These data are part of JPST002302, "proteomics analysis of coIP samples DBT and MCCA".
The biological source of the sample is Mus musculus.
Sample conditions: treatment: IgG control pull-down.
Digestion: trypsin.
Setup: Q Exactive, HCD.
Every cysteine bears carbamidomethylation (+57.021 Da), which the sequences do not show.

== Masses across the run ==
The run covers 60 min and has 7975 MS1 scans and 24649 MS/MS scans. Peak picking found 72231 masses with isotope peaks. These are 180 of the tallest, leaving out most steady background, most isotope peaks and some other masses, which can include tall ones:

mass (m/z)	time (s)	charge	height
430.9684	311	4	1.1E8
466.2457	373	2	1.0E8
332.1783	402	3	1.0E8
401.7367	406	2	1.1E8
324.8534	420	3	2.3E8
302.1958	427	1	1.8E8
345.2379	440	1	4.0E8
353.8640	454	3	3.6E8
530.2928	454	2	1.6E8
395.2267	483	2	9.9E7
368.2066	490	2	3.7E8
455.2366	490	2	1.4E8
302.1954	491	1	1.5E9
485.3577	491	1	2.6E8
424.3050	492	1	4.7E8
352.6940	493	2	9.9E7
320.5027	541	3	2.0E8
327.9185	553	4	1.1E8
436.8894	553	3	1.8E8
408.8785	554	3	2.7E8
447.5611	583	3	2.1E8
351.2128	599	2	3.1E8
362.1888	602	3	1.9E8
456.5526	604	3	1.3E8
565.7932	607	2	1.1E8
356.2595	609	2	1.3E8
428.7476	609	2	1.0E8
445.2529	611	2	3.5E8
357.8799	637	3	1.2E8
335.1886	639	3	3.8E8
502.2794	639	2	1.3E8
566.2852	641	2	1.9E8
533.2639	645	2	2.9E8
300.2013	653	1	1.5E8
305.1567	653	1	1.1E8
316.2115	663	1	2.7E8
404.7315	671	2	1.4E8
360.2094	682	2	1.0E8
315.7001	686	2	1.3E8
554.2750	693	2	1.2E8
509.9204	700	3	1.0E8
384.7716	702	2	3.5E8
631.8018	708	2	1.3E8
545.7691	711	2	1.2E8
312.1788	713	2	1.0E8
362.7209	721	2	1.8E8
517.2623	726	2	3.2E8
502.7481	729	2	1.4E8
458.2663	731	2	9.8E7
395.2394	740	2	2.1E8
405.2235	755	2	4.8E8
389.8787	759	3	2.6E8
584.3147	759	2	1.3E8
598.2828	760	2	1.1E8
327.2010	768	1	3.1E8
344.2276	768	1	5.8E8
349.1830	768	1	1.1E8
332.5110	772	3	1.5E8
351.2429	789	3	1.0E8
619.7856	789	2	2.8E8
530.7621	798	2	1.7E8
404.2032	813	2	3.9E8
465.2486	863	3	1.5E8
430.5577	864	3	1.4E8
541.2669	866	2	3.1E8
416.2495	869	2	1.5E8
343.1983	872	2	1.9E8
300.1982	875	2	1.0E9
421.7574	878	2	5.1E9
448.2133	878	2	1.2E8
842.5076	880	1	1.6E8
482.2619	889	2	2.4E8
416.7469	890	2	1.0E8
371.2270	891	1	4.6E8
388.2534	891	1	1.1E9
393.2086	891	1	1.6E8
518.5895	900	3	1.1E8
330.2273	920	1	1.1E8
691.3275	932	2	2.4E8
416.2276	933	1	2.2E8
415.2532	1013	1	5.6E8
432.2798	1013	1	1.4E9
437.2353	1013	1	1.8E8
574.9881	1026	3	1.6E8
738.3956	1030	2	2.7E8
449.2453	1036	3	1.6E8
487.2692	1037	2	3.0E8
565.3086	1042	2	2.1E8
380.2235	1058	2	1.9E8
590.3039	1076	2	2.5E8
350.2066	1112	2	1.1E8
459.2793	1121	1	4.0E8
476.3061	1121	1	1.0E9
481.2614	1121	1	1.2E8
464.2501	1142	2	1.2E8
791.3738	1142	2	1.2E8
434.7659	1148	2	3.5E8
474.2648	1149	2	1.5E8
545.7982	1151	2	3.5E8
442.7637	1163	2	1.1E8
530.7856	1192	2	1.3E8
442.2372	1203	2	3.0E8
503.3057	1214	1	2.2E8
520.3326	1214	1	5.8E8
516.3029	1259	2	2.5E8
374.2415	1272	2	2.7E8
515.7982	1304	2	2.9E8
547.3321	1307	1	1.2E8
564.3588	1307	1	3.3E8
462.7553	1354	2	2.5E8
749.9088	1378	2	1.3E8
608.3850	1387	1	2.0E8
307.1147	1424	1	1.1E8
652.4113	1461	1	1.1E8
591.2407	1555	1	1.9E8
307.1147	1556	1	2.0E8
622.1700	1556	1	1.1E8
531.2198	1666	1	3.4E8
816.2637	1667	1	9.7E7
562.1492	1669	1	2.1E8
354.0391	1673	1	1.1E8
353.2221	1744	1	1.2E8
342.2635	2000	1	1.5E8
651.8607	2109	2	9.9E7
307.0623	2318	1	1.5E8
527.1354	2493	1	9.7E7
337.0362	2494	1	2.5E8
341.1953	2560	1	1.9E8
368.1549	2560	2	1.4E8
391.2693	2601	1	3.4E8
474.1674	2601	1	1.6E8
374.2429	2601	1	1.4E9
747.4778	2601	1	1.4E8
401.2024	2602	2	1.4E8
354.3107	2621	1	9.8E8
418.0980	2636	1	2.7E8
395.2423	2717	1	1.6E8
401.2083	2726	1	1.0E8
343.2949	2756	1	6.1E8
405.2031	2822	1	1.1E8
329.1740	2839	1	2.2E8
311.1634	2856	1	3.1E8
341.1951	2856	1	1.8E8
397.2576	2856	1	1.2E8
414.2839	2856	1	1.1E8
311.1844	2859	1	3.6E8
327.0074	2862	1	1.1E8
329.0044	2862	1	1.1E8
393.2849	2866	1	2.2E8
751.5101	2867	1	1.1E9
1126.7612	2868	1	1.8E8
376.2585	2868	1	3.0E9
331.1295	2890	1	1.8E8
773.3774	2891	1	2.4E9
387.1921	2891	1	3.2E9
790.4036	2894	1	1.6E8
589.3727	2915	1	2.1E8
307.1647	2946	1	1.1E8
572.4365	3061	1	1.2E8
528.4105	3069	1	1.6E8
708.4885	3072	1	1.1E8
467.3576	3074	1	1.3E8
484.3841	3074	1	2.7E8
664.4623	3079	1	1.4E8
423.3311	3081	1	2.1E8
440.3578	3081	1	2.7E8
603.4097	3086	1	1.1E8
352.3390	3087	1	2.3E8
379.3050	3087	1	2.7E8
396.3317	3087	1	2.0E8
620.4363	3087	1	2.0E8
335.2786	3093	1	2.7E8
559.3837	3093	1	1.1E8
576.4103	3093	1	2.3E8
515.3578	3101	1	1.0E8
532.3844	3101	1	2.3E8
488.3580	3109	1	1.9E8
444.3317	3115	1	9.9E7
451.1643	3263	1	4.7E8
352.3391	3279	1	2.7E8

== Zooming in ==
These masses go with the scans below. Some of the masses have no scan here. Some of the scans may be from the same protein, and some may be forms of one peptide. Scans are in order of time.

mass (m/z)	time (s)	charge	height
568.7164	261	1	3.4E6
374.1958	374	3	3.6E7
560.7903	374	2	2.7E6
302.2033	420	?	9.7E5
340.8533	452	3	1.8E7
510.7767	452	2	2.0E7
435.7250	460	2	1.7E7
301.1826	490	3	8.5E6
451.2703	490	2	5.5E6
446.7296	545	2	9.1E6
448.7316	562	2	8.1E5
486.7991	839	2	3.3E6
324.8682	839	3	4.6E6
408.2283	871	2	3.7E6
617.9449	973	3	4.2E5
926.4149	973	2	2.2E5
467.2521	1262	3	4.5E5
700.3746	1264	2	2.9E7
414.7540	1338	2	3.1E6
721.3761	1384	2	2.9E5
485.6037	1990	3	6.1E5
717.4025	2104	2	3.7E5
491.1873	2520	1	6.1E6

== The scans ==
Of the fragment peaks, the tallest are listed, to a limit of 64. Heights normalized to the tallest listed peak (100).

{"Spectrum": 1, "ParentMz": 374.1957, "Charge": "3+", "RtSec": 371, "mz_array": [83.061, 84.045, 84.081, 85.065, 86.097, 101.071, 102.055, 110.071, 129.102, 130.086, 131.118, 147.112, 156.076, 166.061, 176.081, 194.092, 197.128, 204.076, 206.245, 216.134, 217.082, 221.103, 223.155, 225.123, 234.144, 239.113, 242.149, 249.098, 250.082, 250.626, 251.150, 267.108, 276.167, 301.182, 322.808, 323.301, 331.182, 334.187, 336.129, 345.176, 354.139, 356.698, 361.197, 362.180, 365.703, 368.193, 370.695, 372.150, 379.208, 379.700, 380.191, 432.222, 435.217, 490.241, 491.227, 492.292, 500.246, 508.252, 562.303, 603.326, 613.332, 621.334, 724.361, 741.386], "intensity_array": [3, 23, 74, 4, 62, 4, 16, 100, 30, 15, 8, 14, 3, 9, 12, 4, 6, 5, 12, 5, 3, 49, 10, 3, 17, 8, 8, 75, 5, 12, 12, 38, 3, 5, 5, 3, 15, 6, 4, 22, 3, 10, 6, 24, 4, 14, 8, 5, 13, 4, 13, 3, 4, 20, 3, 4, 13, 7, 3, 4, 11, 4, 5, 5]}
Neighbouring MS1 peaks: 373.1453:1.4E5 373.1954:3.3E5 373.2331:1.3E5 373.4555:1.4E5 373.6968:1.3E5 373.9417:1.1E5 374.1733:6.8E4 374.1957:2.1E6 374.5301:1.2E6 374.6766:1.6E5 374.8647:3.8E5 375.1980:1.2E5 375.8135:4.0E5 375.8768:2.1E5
Ions assigned: {"y1 +K": 147.112, "y2 +S": 234.144, "y4 +HE": 500.246, "y4²⁺": 250.626, "y5 +L": 613.332, "y6 +Q": 741.386, "y8³⁺ +HI": 331.182, "b2 +EH": 267.108, "b3 +I": 380.191, "b4 +Q": 508.252, "b5 +L": 621.334, "b6²⁺ +H": 379.700, "y1-H2O": 129.102, "y1-NH3": 130.086, "y2-H2O": 216.134, "y3-H2O": 345.176, "y6-NH3": 724.361, "b2-H2O": 249.098, "b3-H2O": 362.180, "b4-H2O": 490.241, "b4-NH3": 491.227, "b5-H2O": 603.326, "b6-H2O²⁺": 370.695, "b7-H2O²⁺": 435.217, "a1": 102.055, "a2": 239.113, "precursor-H2O³⁺": 368.193, "internal-ES": 217.082, "internal-HI-CO": 223.155, "internal-IQ": 242.149, "internal-HI": 251.150, "internal-HES-H2O": 336.129, "internal-HES": 354.139, "internal-HIQ": 379.208, "internal-HIQL": 492.292, "imm. E-H2O": 84.045, "imm. K-NH3": 84.081, "imm. L/I": 86.097, "imm. Q": 101.071, "imm. H": 110.071}
Likeliest peptide: EHIQLHESK
Posterior probability: 0.99

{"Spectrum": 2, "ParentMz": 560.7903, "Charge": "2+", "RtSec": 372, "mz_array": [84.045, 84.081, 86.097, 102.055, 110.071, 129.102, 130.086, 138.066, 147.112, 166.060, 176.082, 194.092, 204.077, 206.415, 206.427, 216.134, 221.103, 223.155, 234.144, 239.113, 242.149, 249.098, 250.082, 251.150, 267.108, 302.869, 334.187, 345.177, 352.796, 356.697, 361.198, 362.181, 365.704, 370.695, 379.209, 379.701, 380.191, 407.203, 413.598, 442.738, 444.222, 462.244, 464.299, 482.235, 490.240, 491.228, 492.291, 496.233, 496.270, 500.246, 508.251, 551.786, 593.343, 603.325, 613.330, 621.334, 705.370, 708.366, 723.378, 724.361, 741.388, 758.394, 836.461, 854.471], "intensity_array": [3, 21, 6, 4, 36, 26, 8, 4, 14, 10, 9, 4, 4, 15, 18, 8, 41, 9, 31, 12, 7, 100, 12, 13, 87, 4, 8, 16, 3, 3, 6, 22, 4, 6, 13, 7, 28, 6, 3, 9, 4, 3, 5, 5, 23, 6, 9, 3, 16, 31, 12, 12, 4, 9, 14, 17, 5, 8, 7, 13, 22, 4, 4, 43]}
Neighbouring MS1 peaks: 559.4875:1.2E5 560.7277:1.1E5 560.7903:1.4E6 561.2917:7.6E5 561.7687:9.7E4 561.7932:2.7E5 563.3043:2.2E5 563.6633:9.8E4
The same neutral mass as scan 1, at another charge and at about the same time. Shared peaks include that scan's b4, b5, b6²⁺, y1, y2, y4, y5 and y6.
Ions assigned: {"y1 +K": 147.112, "y2 +S": 234.144, "y4 +HE": 500.246, "y5 +L": 613.330, "y6 +Q": 741.388, "y7 +I": 854.471, "y8²⁺ +H": 496.270, "b2 +EH": 267.108, "b3 +I": 380.191, "b4 +Q": 508.251, "b5 +L": 621.334, "b6 +H": 758.394, "b6²⁺": 379.701, "b7²⁺ +E": 444.222, "y1-H2O": 129.102, "y1-NH3": 130.086, "y2-H2O": 216.134, "y3-H2O": 345.177, "y4-H2O": 482.235, "y6-H2O": 723.378, "y6-NH3": 724.361, "y7-H2O": 836.461, "b2-H2O": 249.098, "b3-H2O": 362.181, "b4-H2O": 490.240, "b4-NH3": 491.228, "b5-H2O": 603.325, "b6-H2O²⁺": 370.695, "a1": 102.055, "a2": 239.113, "a5": 593.343, "precursor-H2O²⁺": 551.786, "internal-HI-CO": 223.155, "internal-IQ": 242.149, "internal-HI": 251.150, "internal-HIQ": 379.209, "internal-HIQL": 492.291, "imm. E-H2O": 84.045, "imm. K-NH3": 84.081, "imm. L/I": 86.097, "imm. H": 110.071}
Likeliest peptide: EHIQLHESK
Posterior probability: 0.99

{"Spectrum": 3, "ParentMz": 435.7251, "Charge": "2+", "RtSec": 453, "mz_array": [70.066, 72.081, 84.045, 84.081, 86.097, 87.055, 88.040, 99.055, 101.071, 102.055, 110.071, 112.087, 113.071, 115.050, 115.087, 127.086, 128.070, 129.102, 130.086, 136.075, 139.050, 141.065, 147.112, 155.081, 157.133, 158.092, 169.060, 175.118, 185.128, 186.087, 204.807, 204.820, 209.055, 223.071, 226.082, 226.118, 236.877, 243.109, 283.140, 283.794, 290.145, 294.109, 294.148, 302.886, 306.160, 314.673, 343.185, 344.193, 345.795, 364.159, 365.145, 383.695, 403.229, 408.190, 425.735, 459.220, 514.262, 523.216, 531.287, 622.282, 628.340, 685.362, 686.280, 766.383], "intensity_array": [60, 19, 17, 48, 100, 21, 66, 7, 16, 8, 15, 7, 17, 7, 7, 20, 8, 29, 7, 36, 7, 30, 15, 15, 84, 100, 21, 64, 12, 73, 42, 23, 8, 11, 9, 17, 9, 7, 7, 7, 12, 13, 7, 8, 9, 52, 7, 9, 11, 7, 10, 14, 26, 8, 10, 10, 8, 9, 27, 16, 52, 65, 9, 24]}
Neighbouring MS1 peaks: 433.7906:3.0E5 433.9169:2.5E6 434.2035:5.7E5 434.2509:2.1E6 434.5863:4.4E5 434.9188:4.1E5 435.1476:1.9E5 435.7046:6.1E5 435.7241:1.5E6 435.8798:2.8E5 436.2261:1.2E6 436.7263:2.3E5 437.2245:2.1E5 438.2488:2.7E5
Ions assigned: {"y1 +R": 175.118, "y2 +D": 290.145, "y3 +I": 403.229, "y4 +Q": 531.287, "y5 +P": 628.340, "y5²⁺": 314.673, "y6 +G": 685.362, "y6²⁺": 343.185, "b2 +NA": 186.087, "b3 +G": 243.109, "y4-NH3": 514.262, "y5-NH3²⁺": 306.160, "b2-NH3": 169.060, "b3-NH3": 226.082, "a1": 87.055, "a2": 158.092, "internal-GP-CO": 127.086, "internal-GP": 155.081, "internal-PQ": 226.118, "internal-GPQ": 283.140, "imm. P": 70.066, "imm. Q-NH3": 84.045, "imm. L/I": 86.097, "imm. D": 88.040, "imm. Q": 101.071, "imm. R-NH3": 112.087}
Likeliest peptide: NAGPQIDR
Posterior probability: 0.99

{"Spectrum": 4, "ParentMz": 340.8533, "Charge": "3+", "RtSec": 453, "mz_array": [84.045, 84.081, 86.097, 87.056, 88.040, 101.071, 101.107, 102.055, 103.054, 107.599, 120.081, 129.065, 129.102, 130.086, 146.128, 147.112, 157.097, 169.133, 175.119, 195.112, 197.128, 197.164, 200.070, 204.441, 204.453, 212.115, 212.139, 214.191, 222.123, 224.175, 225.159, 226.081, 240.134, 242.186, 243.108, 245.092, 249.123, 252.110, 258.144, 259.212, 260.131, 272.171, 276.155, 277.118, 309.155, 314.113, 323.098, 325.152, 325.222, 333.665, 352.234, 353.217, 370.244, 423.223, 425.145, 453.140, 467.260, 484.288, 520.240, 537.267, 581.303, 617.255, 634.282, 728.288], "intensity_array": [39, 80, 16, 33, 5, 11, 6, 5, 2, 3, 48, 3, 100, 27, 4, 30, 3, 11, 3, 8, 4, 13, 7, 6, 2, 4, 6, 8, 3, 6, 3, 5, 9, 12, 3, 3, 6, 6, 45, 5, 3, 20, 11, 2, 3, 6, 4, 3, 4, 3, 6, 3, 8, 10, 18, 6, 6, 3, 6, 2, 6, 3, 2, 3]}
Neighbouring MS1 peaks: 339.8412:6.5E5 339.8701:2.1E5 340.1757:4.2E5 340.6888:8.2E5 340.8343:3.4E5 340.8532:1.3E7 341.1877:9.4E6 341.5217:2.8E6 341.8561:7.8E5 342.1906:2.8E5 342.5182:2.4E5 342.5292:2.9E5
Ions assigned: {"y1 +K": 147.112, "y2 +E": 276.155, "y3 +F": 423.223, "y3²⁺": 212.115, "y4 +N": 537.267, "b2 +KI": 242.186, "b3 +Q": 370.244, "b4 +N": 484.288, "y1-H2O": 129.102, "y1-NH3": 130.086, "y2-H2O": 258.144, "y4-NH3": 520.240, "y4-H2O²⁺": 260.131, "y5-NH3": 634.282, "b2-H2O": 224.175, "b2-NH3": 225.159, "b3-H2O": 352.234, "b3-NH3": 353.217, "b4-NH3": 467.260, "b5-NH3": 581.303, "a1": 101.107, "a2": 214.191, "imm. E-H2O": 84.045, "imm. K-NH3": 84.081, "imm. L/I": 86.097, "imm. N": 87.056, "imm. Q": 101.071, "imm. E": 102.055, "imm. F": 120.081}
Likeliest peptide: KIQNNFEK
Posterior probability: 0.99

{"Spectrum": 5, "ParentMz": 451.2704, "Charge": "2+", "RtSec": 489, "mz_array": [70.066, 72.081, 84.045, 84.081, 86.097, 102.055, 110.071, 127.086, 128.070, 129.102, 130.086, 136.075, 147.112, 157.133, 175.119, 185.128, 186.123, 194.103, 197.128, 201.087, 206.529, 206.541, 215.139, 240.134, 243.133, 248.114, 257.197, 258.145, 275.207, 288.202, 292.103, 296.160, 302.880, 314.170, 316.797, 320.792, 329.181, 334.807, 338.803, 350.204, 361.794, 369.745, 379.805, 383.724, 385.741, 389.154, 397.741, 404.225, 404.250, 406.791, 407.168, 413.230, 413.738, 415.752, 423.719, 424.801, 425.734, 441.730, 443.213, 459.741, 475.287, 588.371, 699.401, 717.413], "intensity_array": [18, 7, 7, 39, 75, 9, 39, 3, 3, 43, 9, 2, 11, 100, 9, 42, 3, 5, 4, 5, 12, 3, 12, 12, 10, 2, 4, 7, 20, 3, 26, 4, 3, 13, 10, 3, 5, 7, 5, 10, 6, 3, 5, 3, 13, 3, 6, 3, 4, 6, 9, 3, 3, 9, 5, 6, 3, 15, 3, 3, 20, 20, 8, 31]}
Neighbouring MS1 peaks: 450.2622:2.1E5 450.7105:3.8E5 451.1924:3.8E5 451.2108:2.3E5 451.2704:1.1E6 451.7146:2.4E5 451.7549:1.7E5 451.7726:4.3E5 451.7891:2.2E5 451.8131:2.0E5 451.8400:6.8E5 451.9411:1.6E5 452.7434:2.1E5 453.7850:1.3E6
Ions assigned: {"y1 +K": 147.112, "y2 +K": 275.207, "y3 +E": 404.250, "y4 +A": 475.287, "y5 +I": 588.371, "y6 +E": 717.413, "y7²⁺ +L": 415.752, "b2 +AL": 185.128, "b3 +E": 314.170, "y1-H2O": 129.102, "y1-NH3": 130.086, "y2-H2O": 257.197, "y6-H2O": 699.401, "y6-H2O²⁺": 350.204, "b3-H2O": 296.160, "a2": 157.133, "internal-AE": 201.087, "internal-LE-CO": 215.139, "internal-EK-H2O": 240.134, "internal-LE": 243.133, "internal-EK": 258.145, "internal-AEK": 329.181, "internal-EIAE": 443.213, "imm. E-H2O": 84.045, "imm. K-NH3": 84.081, "imm. L/I": 86.097, "imm. E": 102.055}
Likeliest peptide: ALEIAEKK
Posterior probability: 0.99

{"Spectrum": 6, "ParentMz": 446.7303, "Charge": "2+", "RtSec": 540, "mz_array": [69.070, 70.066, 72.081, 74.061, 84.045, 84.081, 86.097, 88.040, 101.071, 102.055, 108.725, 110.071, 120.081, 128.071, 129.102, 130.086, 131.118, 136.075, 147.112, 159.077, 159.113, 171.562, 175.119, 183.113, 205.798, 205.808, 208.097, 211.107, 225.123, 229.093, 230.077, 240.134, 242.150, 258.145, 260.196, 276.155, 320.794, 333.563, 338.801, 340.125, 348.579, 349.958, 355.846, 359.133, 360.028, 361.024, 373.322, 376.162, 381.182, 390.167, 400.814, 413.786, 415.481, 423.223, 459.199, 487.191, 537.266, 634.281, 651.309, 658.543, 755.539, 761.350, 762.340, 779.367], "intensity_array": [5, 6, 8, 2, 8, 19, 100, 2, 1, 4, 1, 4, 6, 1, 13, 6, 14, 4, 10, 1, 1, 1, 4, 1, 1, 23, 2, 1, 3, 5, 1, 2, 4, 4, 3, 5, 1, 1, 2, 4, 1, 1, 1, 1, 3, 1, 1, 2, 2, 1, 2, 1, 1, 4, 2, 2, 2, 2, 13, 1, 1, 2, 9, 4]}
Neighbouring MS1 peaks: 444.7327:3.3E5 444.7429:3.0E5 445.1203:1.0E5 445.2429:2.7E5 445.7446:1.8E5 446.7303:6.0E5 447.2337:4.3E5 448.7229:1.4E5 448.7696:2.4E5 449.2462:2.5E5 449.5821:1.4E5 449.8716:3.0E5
Against scan 4, this peptide measures about 128.09 Da lighter. Recurring here: that scan's y1, y2, y3 and y4. Shifted by that mass: scan 4's b3 to 242.150 (b2 here).
Ions assigned: {"y1 +K": 147.112, "y2 +E": 276.155, "y3 +F": 423.223, "y4 +N": 537.266, "y5 +N": 651.309, "y6 +Q": 779.367, "b2 +IQ": 242.150, "y1-H2O": 129.102, "y1-NH3": 130.086, "y2-H2O": 258.145, "y5-NH3": 634.281, "y6-H2O": 761.350, "y6-NH3": 762.340, "y6-H2O²⁺": 381.182, "b2-NH3": 225.123, "internal-NN": 229.093, "internal-NNF": 376.162, "imm. E-H2O": 84.045, "imm. K-NH3": 84.081, "imm. L/I": 86.097, "imm. Q": 101.071, "imm. E": 102.055, "imm. F": 120.081}
Likeliest peptide: IQNNFEK
Posterior probability: 0.99

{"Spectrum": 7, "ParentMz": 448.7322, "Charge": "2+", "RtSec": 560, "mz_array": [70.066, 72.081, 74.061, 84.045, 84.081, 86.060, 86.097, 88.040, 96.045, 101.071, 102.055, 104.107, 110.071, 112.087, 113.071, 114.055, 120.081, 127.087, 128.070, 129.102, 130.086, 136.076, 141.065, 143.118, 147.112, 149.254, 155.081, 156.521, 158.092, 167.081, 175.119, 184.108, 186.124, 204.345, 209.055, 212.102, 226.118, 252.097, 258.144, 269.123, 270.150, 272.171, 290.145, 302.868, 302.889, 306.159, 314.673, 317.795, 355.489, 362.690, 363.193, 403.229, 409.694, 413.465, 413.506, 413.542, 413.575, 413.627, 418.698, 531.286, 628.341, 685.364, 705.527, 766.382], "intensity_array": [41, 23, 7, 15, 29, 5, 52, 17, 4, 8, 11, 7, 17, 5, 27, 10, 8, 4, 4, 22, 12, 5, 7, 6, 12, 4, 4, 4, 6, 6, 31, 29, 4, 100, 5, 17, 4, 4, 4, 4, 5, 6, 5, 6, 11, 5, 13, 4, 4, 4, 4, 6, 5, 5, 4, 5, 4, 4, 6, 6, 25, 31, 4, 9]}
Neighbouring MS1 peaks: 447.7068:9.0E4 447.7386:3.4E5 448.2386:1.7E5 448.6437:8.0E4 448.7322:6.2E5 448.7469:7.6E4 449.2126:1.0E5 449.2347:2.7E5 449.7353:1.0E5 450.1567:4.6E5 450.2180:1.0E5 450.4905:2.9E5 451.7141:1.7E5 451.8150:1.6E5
Relative to scan 3, the neutral mass is about 26.01 Da heavier. The peaks in common include scan 3's y1, y2, y3, y4, y5, y5²⁺ and y6. Shifted by that mass: that scan's b2 to 212.102, b3 to 269.123.
Ions assigned: {"y1 +R": 175.119, "y2 +D": 290.145, "y3 +I": 403.229, "y4 +Q": 531.286, "y5 +P": 628.341, "y5²⁺": 314.673, "y6 +G": 685.364, "b1 +[Delta:H(2)C(2)]-N": 141.065, "b2 +A": 212.102, "b3 +G": 269.123, "y1-NH3": 158.092, "y5-NH3²⁺": 306.159, "b3-NH3": 252.097, "a1": 113.071, "a2": 184.108, "internal-GP-CO": 127.087, "internal-GP": 155.081, "internal-PQ": 226.118, "imm. P": 70.066, "imm. Q-NH3": 84.045, "imm. L/I": 86.097, "imm. D": 88.040, "imm. Q": 101.071, "imm. R-NH3": 112.087}
Likeliest peptide: [Delta:H(2)C(2)]-NAGPQIDR
Posterior probability: 0.85
Other contenders: something else (0.15)

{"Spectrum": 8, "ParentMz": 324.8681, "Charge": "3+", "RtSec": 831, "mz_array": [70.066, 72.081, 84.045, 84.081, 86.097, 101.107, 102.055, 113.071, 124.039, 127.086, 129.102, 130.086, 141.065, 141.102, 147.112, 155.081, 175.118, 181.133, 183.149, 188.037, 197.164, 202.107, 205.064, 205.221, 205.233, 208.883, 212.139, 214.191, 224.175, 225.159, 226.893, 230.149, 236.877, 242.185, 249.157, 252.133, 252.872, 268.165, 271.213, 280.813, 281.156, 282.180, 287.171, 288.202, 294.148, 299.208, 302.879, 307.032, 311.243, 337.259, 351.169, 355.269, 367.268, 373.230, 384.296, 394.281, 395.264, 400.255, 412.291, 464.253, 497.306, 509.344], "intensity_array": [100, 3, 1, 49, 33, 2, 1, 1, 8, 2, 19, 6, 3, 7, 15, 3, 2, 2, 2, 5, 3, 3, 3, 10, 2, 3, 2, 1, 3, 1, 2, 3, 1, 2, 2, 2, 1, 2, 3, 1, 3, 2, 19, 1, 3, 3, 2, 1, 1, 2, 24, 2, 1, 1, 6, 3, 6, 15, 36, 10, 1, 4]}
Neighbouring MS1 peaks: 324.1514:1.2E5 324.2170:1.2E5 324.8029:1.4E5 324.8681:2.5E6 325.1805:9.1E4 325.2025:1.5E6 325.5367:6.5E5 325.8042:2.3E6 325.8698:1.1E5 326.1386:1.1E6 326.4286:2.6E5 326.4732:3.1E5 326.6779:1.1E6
Ions assigned: {"y1 +K": 147.112, "y2 +M[Oxidation]": 294.148, "y3 +G": 351.169, "y4 +L": 464.253, "y5²⁺ +P": 281.156, "b2 +KL": 242.185, "b3 +L": 355.269, "b4 +G": 412.291, "b5 +P": 509.344, "y1-H2O": 129.102, "y1-NH3": 130.086, "y2-CH4SO": 230.149, "y3-CH4SO": 287.171, "y4-CH4SO": 400.255, "y5-CH4SO": 497.306, "y5-CH4SO²⁺": 249.157, "b2-H2O": 224.175, "b2-NH3": 225.159, "b3-H2O": 337.259, "b4-H2O": 394.281, "b4-NH3": 395.264, "a1": 101.107, "a2": 214.191, "a4": 384.296, "internal-GP-CO": 127.086, "internal-GP": 155.081, "internal-GM[Oxidation]": 205.064, "internal-LGP": 268.165, "imm. P": 70.066, "imm. K-NH3": 84.081, "imm. L/I": 86.097}
Likeliest peptide: KLLGPLGM[Oxidation]K
Posterior probability: 0.99

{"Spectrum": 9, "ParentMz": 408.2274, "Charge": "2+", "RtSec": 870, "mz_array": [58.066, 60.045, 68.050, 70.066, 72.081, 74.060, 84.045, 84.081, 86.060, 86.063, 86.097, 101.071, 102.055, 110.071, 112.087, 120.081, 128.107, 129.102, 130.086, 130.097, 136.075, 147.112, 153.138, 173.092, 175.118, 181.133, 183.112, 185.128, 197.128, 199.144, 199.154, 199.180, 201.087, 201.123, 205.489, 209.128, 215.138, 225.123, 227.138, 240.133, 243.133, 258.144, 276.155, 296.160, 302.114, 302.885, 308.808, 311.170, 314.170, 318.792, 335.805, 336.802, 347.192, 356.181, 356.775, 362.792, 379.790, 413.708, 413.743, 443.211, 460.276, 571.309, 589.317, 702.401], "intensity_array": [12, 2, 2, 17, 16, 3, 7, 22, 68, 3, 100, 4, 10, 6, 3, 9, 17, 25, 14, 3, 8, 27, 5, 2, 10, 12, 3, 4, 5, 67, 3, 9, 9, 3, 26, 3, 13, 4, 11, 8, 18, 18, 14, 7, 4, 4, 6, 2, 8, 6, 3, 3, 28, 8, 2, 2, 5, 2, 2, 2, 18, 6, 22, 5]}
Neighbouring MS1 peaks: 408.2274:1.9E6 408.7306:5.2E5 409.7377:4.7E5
Ions assigned: {"y1 +K": 147.112, "y2 +E": 276.155, "y3 +A": 347.192, "y4 +I": 460.276, "y5 +E": 589.317, "y6 +L": 702.401, "b2 +[Acetyl]-AL": 227.138, "b3 +E": 356.181, "y1-H2O": 129.102, "y1-NH3": 130.086, "y2-H2O": 258.144, "y5-H2O": 571.309, "b2-H2O": 209.128, "a1": 86.060, "a2": 199.144, "internal-AE-CO": 173.092, "internal-IA": 185.128, "internal-AE": 201.087, "internal-LE-CO": 215.138, "internal-LE-H2O": 225.123, "internal-LE": 243.133, "internal-EIA-H2O": 296.160, "internal-EIA": 314.170, "internal-EIAE": 443.211, "imm. E-H2O": 84.045, "imm. K-NH3": 84.081, "imm. L/I": 86.097, "imm. E": 102.055}
Likeliest peptide: [Acetyl]-ALEIAEK
Posterior probability: 0.85
Other contenders: something else (0.15)

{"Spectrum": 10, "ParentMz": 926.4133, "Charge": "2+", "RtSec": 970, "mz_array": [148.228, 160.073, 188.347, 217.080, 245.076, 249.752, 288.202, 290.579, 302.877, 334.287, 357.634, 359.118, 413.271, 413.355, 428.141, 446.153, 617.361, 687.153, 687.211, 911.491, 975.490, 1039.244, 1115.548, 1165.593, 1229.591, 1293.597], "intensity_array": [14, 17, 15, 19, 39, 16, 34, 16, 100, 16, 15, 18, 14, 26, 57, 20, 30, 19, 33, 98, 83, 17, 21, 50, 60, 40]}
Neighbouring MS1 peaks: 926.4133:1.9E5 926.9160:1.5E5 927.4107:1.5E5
Ions assigned: {"y2 +LR": 288.202, "y5 +TVE": 617.361, "y8 +PNM[Oxidation]": 975.490, "y11 +NGM[Oxidation]": 1293.597, "b2 +DE": 245.076, "b3 +N": 359.118, "b4 +S": 446.153, "y8-CH4SO": 911.491, "y10-CH4SO": 1115.548, "y11-CH4SO": 1229.591, "b4-H2O": 428.141, "a2": 217.080}
Likeliest peptide: DENSINGM[Oxidation]PNM[Oxidation]TVELR
Posterior probability: 0.90

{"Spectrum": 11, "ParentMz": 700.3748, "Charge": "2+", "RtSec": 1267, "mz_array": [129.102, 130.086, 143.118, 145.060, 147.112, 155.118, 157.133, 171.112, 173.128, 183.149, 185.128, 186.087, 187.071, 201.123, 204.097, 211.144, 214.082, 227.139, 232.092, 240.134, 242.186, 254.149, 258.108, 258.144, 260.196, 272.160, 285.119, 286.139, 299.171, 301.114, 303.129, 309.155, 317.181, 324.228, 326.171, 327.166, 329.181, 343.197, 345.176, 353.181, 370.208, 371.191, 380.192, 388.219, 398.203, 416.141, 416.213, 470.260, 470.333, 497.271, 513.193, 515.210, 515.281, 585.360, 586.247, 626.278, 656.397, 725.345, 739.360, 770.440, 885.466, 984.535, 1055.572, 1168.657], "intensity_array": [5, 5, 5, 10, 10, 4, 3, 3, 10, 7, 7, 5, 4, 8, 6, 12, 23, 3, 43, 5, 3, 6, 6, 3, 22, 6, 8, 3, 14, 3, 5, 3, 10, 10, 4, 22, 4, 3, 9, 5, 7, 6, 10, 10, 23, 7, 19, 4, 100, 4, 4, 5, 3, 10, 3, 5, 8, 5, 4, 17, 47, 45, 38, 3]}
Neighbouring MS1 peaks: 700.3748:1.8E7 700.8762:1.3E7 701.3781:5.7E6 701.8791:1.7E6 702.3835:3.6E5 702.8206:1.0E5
Ions assigned: {"y1 +K": 147.112, "y2 +L": 260.196, "y4 +PI": 470.333, "y5 +D": 585.360, "y6 +A": 656.397, "y7 +N": 770.440, "y8 +D": 885.466, "y9 +V": 984.535, "y10 +A": 1055.572, "y11 +L": 1168.657, "b2 +SG": 145.060, "b3 +S": 232.092, "b4 +L": 345.176, "b5 +A": 416.213, "b6 +V": 515.281, "y1-H2O": 129.102, "y1-NH3": 130.086, "y2-H2O": 242.186, "b3-H2O": 214.082, "b4-H2O": 327.166, "b5-H2O": 398.203, "b6-H2O": 497.271, "a3": 204.097, "a4": 317.181, "a5": 388.219, "internal-AV-CO": 143.118, "internal-LA-CO": 157.133, "internal-AV": 171.112, "internal-SL-CO": 173.128, "internal-PI-CO": 183.149, "internal-LA": 185.128, "internal-NA": 186.087, "internal-AD": 187.071, "internal-SL": 201.123, "internal-PI": 211.144, "internal-GSL-H2O": 240.134, "internal-SLA-H2O": 254.149, "internal-GSL": 258.144, "internal-SLA": 272.160, "internal-AVD": 286.139, "internal-DNA": 301.114, "internal-PIL": 324.228, "internal-DPI": 326.171, "internal-GSLA": 329.181, "internal-DNAD": 416.141}
Likeliest peptide: SGSLAVDNADPILK
Posterior probability: 0.99

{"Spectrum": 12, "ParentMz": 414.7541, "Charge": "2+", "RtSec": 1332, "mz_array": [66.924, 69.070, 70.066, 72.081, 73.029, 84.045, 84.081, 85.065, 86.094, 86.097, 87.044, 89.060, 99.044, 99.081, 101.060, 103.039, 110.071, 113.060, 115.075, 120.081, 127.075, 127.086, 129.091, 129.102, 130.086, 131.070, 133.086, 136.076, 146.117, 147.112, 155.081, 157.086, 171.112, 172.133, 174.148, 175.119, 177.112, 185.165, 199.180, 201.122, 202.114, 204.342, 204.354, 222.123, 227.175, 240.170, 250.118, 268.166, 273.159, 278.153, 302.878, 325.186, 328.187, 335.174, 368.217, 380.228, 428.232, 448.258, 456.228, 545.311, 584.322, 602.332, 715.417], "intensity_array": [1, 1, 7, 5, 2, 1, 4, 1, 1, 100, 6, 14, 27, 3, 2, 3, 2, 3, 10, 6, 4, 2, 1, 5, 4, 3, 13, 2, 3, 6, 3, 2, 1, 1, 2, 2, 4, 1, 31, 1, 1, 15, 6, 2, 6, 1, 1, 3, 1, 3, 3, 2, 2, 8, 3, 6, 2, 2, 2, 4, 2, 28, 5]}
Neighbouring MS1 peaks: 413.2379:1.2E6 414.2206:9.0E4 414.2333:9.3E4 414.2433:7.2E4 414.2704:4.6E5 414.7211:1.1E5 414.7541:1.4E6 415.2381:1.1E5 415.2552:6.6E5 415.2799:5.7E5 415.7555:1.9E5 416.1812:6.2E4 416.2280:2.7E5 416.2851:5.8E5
Ions assigned: {"y1 +K": 147.112, "y2 +M": 278.153, "y3 +G": 335.174, "y4 +L": 448.258, "y5 +P": 545.311, "y5²⁺": 273.159, "y6 +G": 602.332, "y7 +L": 715.417, "b2 +LL": 227.175, "y1-H2O": 129.102, "y1-NH3": 130.086, "a2": 199.180, "internal-GP-CO": 127.086, "internal-GP": 155.081, "internal-LG": 171.112, "internal-LGP": 268.166, "internal-GPLG": 325.186, "imm. P": 70.066, "imm. K-NH3": 84.081, "imm. L/I": 86.097}
Likeliest peptide: LLGPLGMK
Posterior probability: 0.99

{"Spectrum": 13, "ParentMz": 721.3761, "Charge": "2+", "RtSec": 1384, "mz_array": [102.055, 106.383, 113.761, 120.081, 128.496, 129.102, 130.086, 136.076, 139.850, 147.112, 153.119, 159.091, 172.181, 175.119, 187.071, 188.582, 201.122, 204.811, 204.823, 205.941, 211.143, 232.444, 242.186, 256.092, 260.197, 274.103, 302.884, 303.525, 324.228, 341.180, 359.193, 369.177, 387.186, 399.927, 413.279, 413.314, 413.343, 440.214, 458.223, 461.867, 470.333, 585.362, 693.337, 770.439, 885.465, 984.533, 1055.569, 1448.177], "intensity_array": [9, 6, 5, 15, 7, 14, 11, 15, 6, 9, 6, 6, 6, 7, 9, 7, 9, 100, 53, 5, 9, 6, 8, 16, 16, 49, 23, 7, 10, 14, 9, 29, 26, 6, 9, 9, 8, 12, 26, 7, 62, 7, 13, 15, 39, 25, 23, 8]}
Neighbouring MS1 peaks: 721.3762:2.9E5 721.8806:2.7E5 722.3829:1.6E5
Against scan 11, this peptide measures about 42.00 Da heavier. Shared peaks include that scan's y1, y2, y4, y5, y7, y8, y9 and y10. Shifted by that mass: scan 11's b3 to 274.103, b4 to 387.186, b5 to 458.223.
Ions assigned: {"y1 +K": 147.112, "y2 +L": 260.197, "y4 +PI": 470.333, "y5 +D": 585.362, "y7 +NA": 770.439, "y8 +D": 885.465, "y9 +V": 984.533, "y10 +A": 1055.569, "b2 +[Acetyl]-SG": 187.071, "b3 +S": 274.103, "b4 +L": 387.186, "b5 +A": 458.223, "y1-H2O": 129.102, "y1-NH3": 130.086, "y2-H2O": 242.186, "b3-H2O": 256.092, "b4-H2O": 369.177, "b5-H2O": 440.214, "a1": 102.055, "a4": 359.193, "internal-SL": 201.122, "internal-PI": 211.143, "internal-PIL": 324.228}
Likeliest peptide: [Acetyl]-SGSLAVDNADPILK
Posterior probability: 0.85
Other contenders: something else (0.15)

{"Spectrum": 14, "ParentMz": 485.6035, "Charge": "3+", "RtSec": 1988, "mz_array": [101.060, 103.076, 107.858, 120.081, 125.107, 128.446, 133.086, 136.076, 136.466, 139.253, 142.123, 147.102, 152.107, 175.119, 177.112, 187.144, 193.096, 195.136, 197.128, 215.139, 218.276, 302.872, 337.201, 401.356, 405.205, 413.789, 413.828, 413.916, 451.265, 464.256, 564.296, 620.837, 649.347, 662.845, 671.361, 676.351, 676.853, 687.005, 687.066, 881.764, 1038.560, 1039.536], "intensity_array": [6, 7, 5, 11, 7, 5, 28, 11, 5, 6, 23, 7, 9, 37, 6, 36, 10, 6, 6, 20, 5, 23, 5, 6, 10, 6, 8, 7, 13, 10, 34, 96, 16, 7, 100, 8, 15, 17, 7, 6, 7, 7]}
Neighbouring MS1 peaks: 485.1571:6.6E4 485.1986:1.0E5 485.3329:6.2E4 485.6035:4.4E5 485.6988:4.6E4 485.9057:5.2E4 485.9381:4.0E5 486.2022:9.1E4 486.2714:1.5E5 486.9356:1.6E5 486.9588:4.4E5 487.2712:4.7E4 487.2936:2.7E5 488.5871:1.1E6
Ions assigned: {"y1 +R": 175.119, "y3 +LY": 451.265, "y9²⁺": 564.296, "y10²⁺ +L": 620.837, "y11²⁺ +T": 671.361, "b2 +LT": 215.139, "y11-NH3²⁺": 662.845, "b2-H2O": 197.128, "a2": 187.144, "imm. Y": 136.076}
Likeliest peptide: LTLAELNQVLYR plus a sodium ion in place of a proton (+21.982 Da), site not determined
Posterior probability: 0.40
Other contenders: something else (0.60)

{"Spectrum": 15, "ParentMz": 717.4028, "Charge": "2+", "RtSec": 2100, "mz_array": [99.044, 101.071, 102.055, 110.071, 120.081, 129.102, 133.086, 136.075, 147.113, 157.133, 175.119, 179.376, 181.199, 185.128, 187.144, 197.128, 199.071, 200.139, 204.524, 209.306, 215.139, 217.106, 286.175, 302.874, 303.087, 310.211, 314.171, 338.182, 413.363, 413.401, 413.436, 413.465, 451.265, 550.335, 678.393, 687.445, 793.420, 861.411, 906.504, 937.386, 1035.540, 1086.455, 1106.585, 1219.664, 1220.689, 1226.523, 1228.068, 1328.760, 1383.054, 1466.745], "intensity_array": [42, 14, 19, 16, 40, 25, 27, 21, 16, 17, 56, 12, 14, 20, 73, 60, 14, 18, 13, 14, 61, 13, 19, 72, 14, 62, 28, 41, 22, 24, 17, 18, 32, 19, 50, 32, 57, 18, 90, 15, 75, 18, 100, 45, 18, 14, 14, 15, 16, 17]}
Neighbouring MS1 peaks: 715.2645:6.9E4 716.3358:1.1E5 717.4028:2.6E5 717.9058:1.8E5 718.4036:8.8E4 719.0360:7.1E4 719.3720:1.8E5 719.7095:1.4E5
Ions assigned: {"y1 +R": 175.119, "y2 +Y": 338.182, "y3 +L": 451.265, "y4 +V": 550.335, "y5 +Q": 678.393, "y6 +N[Deamidated]": 793.420, "y7 +L": 906.504, "y8 +E": 1035.540, "y9 +A": 1106.585, "y10 +L": 1219.664, "b2 +LT": 215.139, "b2-H2O": 197.128, "b3-H2O": 310.211, "a2": 187.144, "internal-LA-CO": 157.133, "internal-LA": 185.128, "internal-TLA": 286.175, "internal-LAE": 314.171, "imm. Q": 101.071, "imm. E": 102.055, "imm. Y": 136.075}
Likeliest peptide: LTLAELN[Deamidated]QVLYR
Posterior probability: 0.98

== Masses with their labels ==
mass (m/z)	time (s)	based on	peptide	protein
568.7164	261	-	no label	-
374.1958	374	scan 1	EHIQLHESK	Agl
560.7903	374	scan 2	EHIQLHESK	Agl
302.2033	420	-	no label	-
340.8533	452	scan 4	KIQNNFEK	Agl
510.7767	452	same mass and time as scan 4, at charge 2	KIQNNFEK	Agl
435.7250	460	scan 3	NAGPQIDR	Agl
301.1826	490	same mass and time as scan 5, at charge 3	ALEIAEKK	Agl
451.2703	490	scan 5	ALEIAEKK	Agl
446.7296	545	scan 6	IQNNFEK	Agl
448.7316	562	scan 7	[Delta:H(2)C(2)]-NAGPQIDR	Agl
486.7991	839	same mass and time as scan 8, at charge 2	KLLGPLGM[Oxidation]K	Agl
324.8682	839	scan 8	KLLGPLGM[Oxidation]K	Agl
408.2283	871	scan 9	[Acetyl]-ALEIAEK	Agl
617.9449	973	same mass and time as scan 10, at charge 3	DENSINGM[Oxidation]PNM[Oxidation]TVELR	Agl
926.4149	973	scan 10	DENSINGM[Oxidation]PNM[Oxidation]TVELR	Agl
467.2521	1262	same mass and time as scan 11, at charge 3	SGSLAVDNADPILK	Agl
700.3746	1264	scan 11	SGSLAVDNADPILK	Agl
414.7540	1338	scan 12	LLGPLGMK	Agl
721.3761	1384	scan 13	[Acetyl]-SGSLAVDNADPILK	Agl
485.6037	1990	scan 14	LTLAELNQVLYR, carrying a sodium ion in place of a proton (+21.982 Da) at an undetermined site (only a guess)	Agl, if the peptide is right
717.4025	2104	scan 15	LTLAELN[Deamidated]QVLYR	Agl
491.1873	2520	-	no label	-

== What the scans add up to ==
- Scans 1, 2, 3, 4, 5, 6, 7, 8, 9, 10, 11, 12, 13 and 15: 11 peptides of Glycogen debranching enzyme (Agl, F8VPN4). These scans cover residues 792-816, 876-889, 899-910, 1221-1228, 1330-1337 and 1400-1415 of its 1532 residues. Scan 14 may belong here too.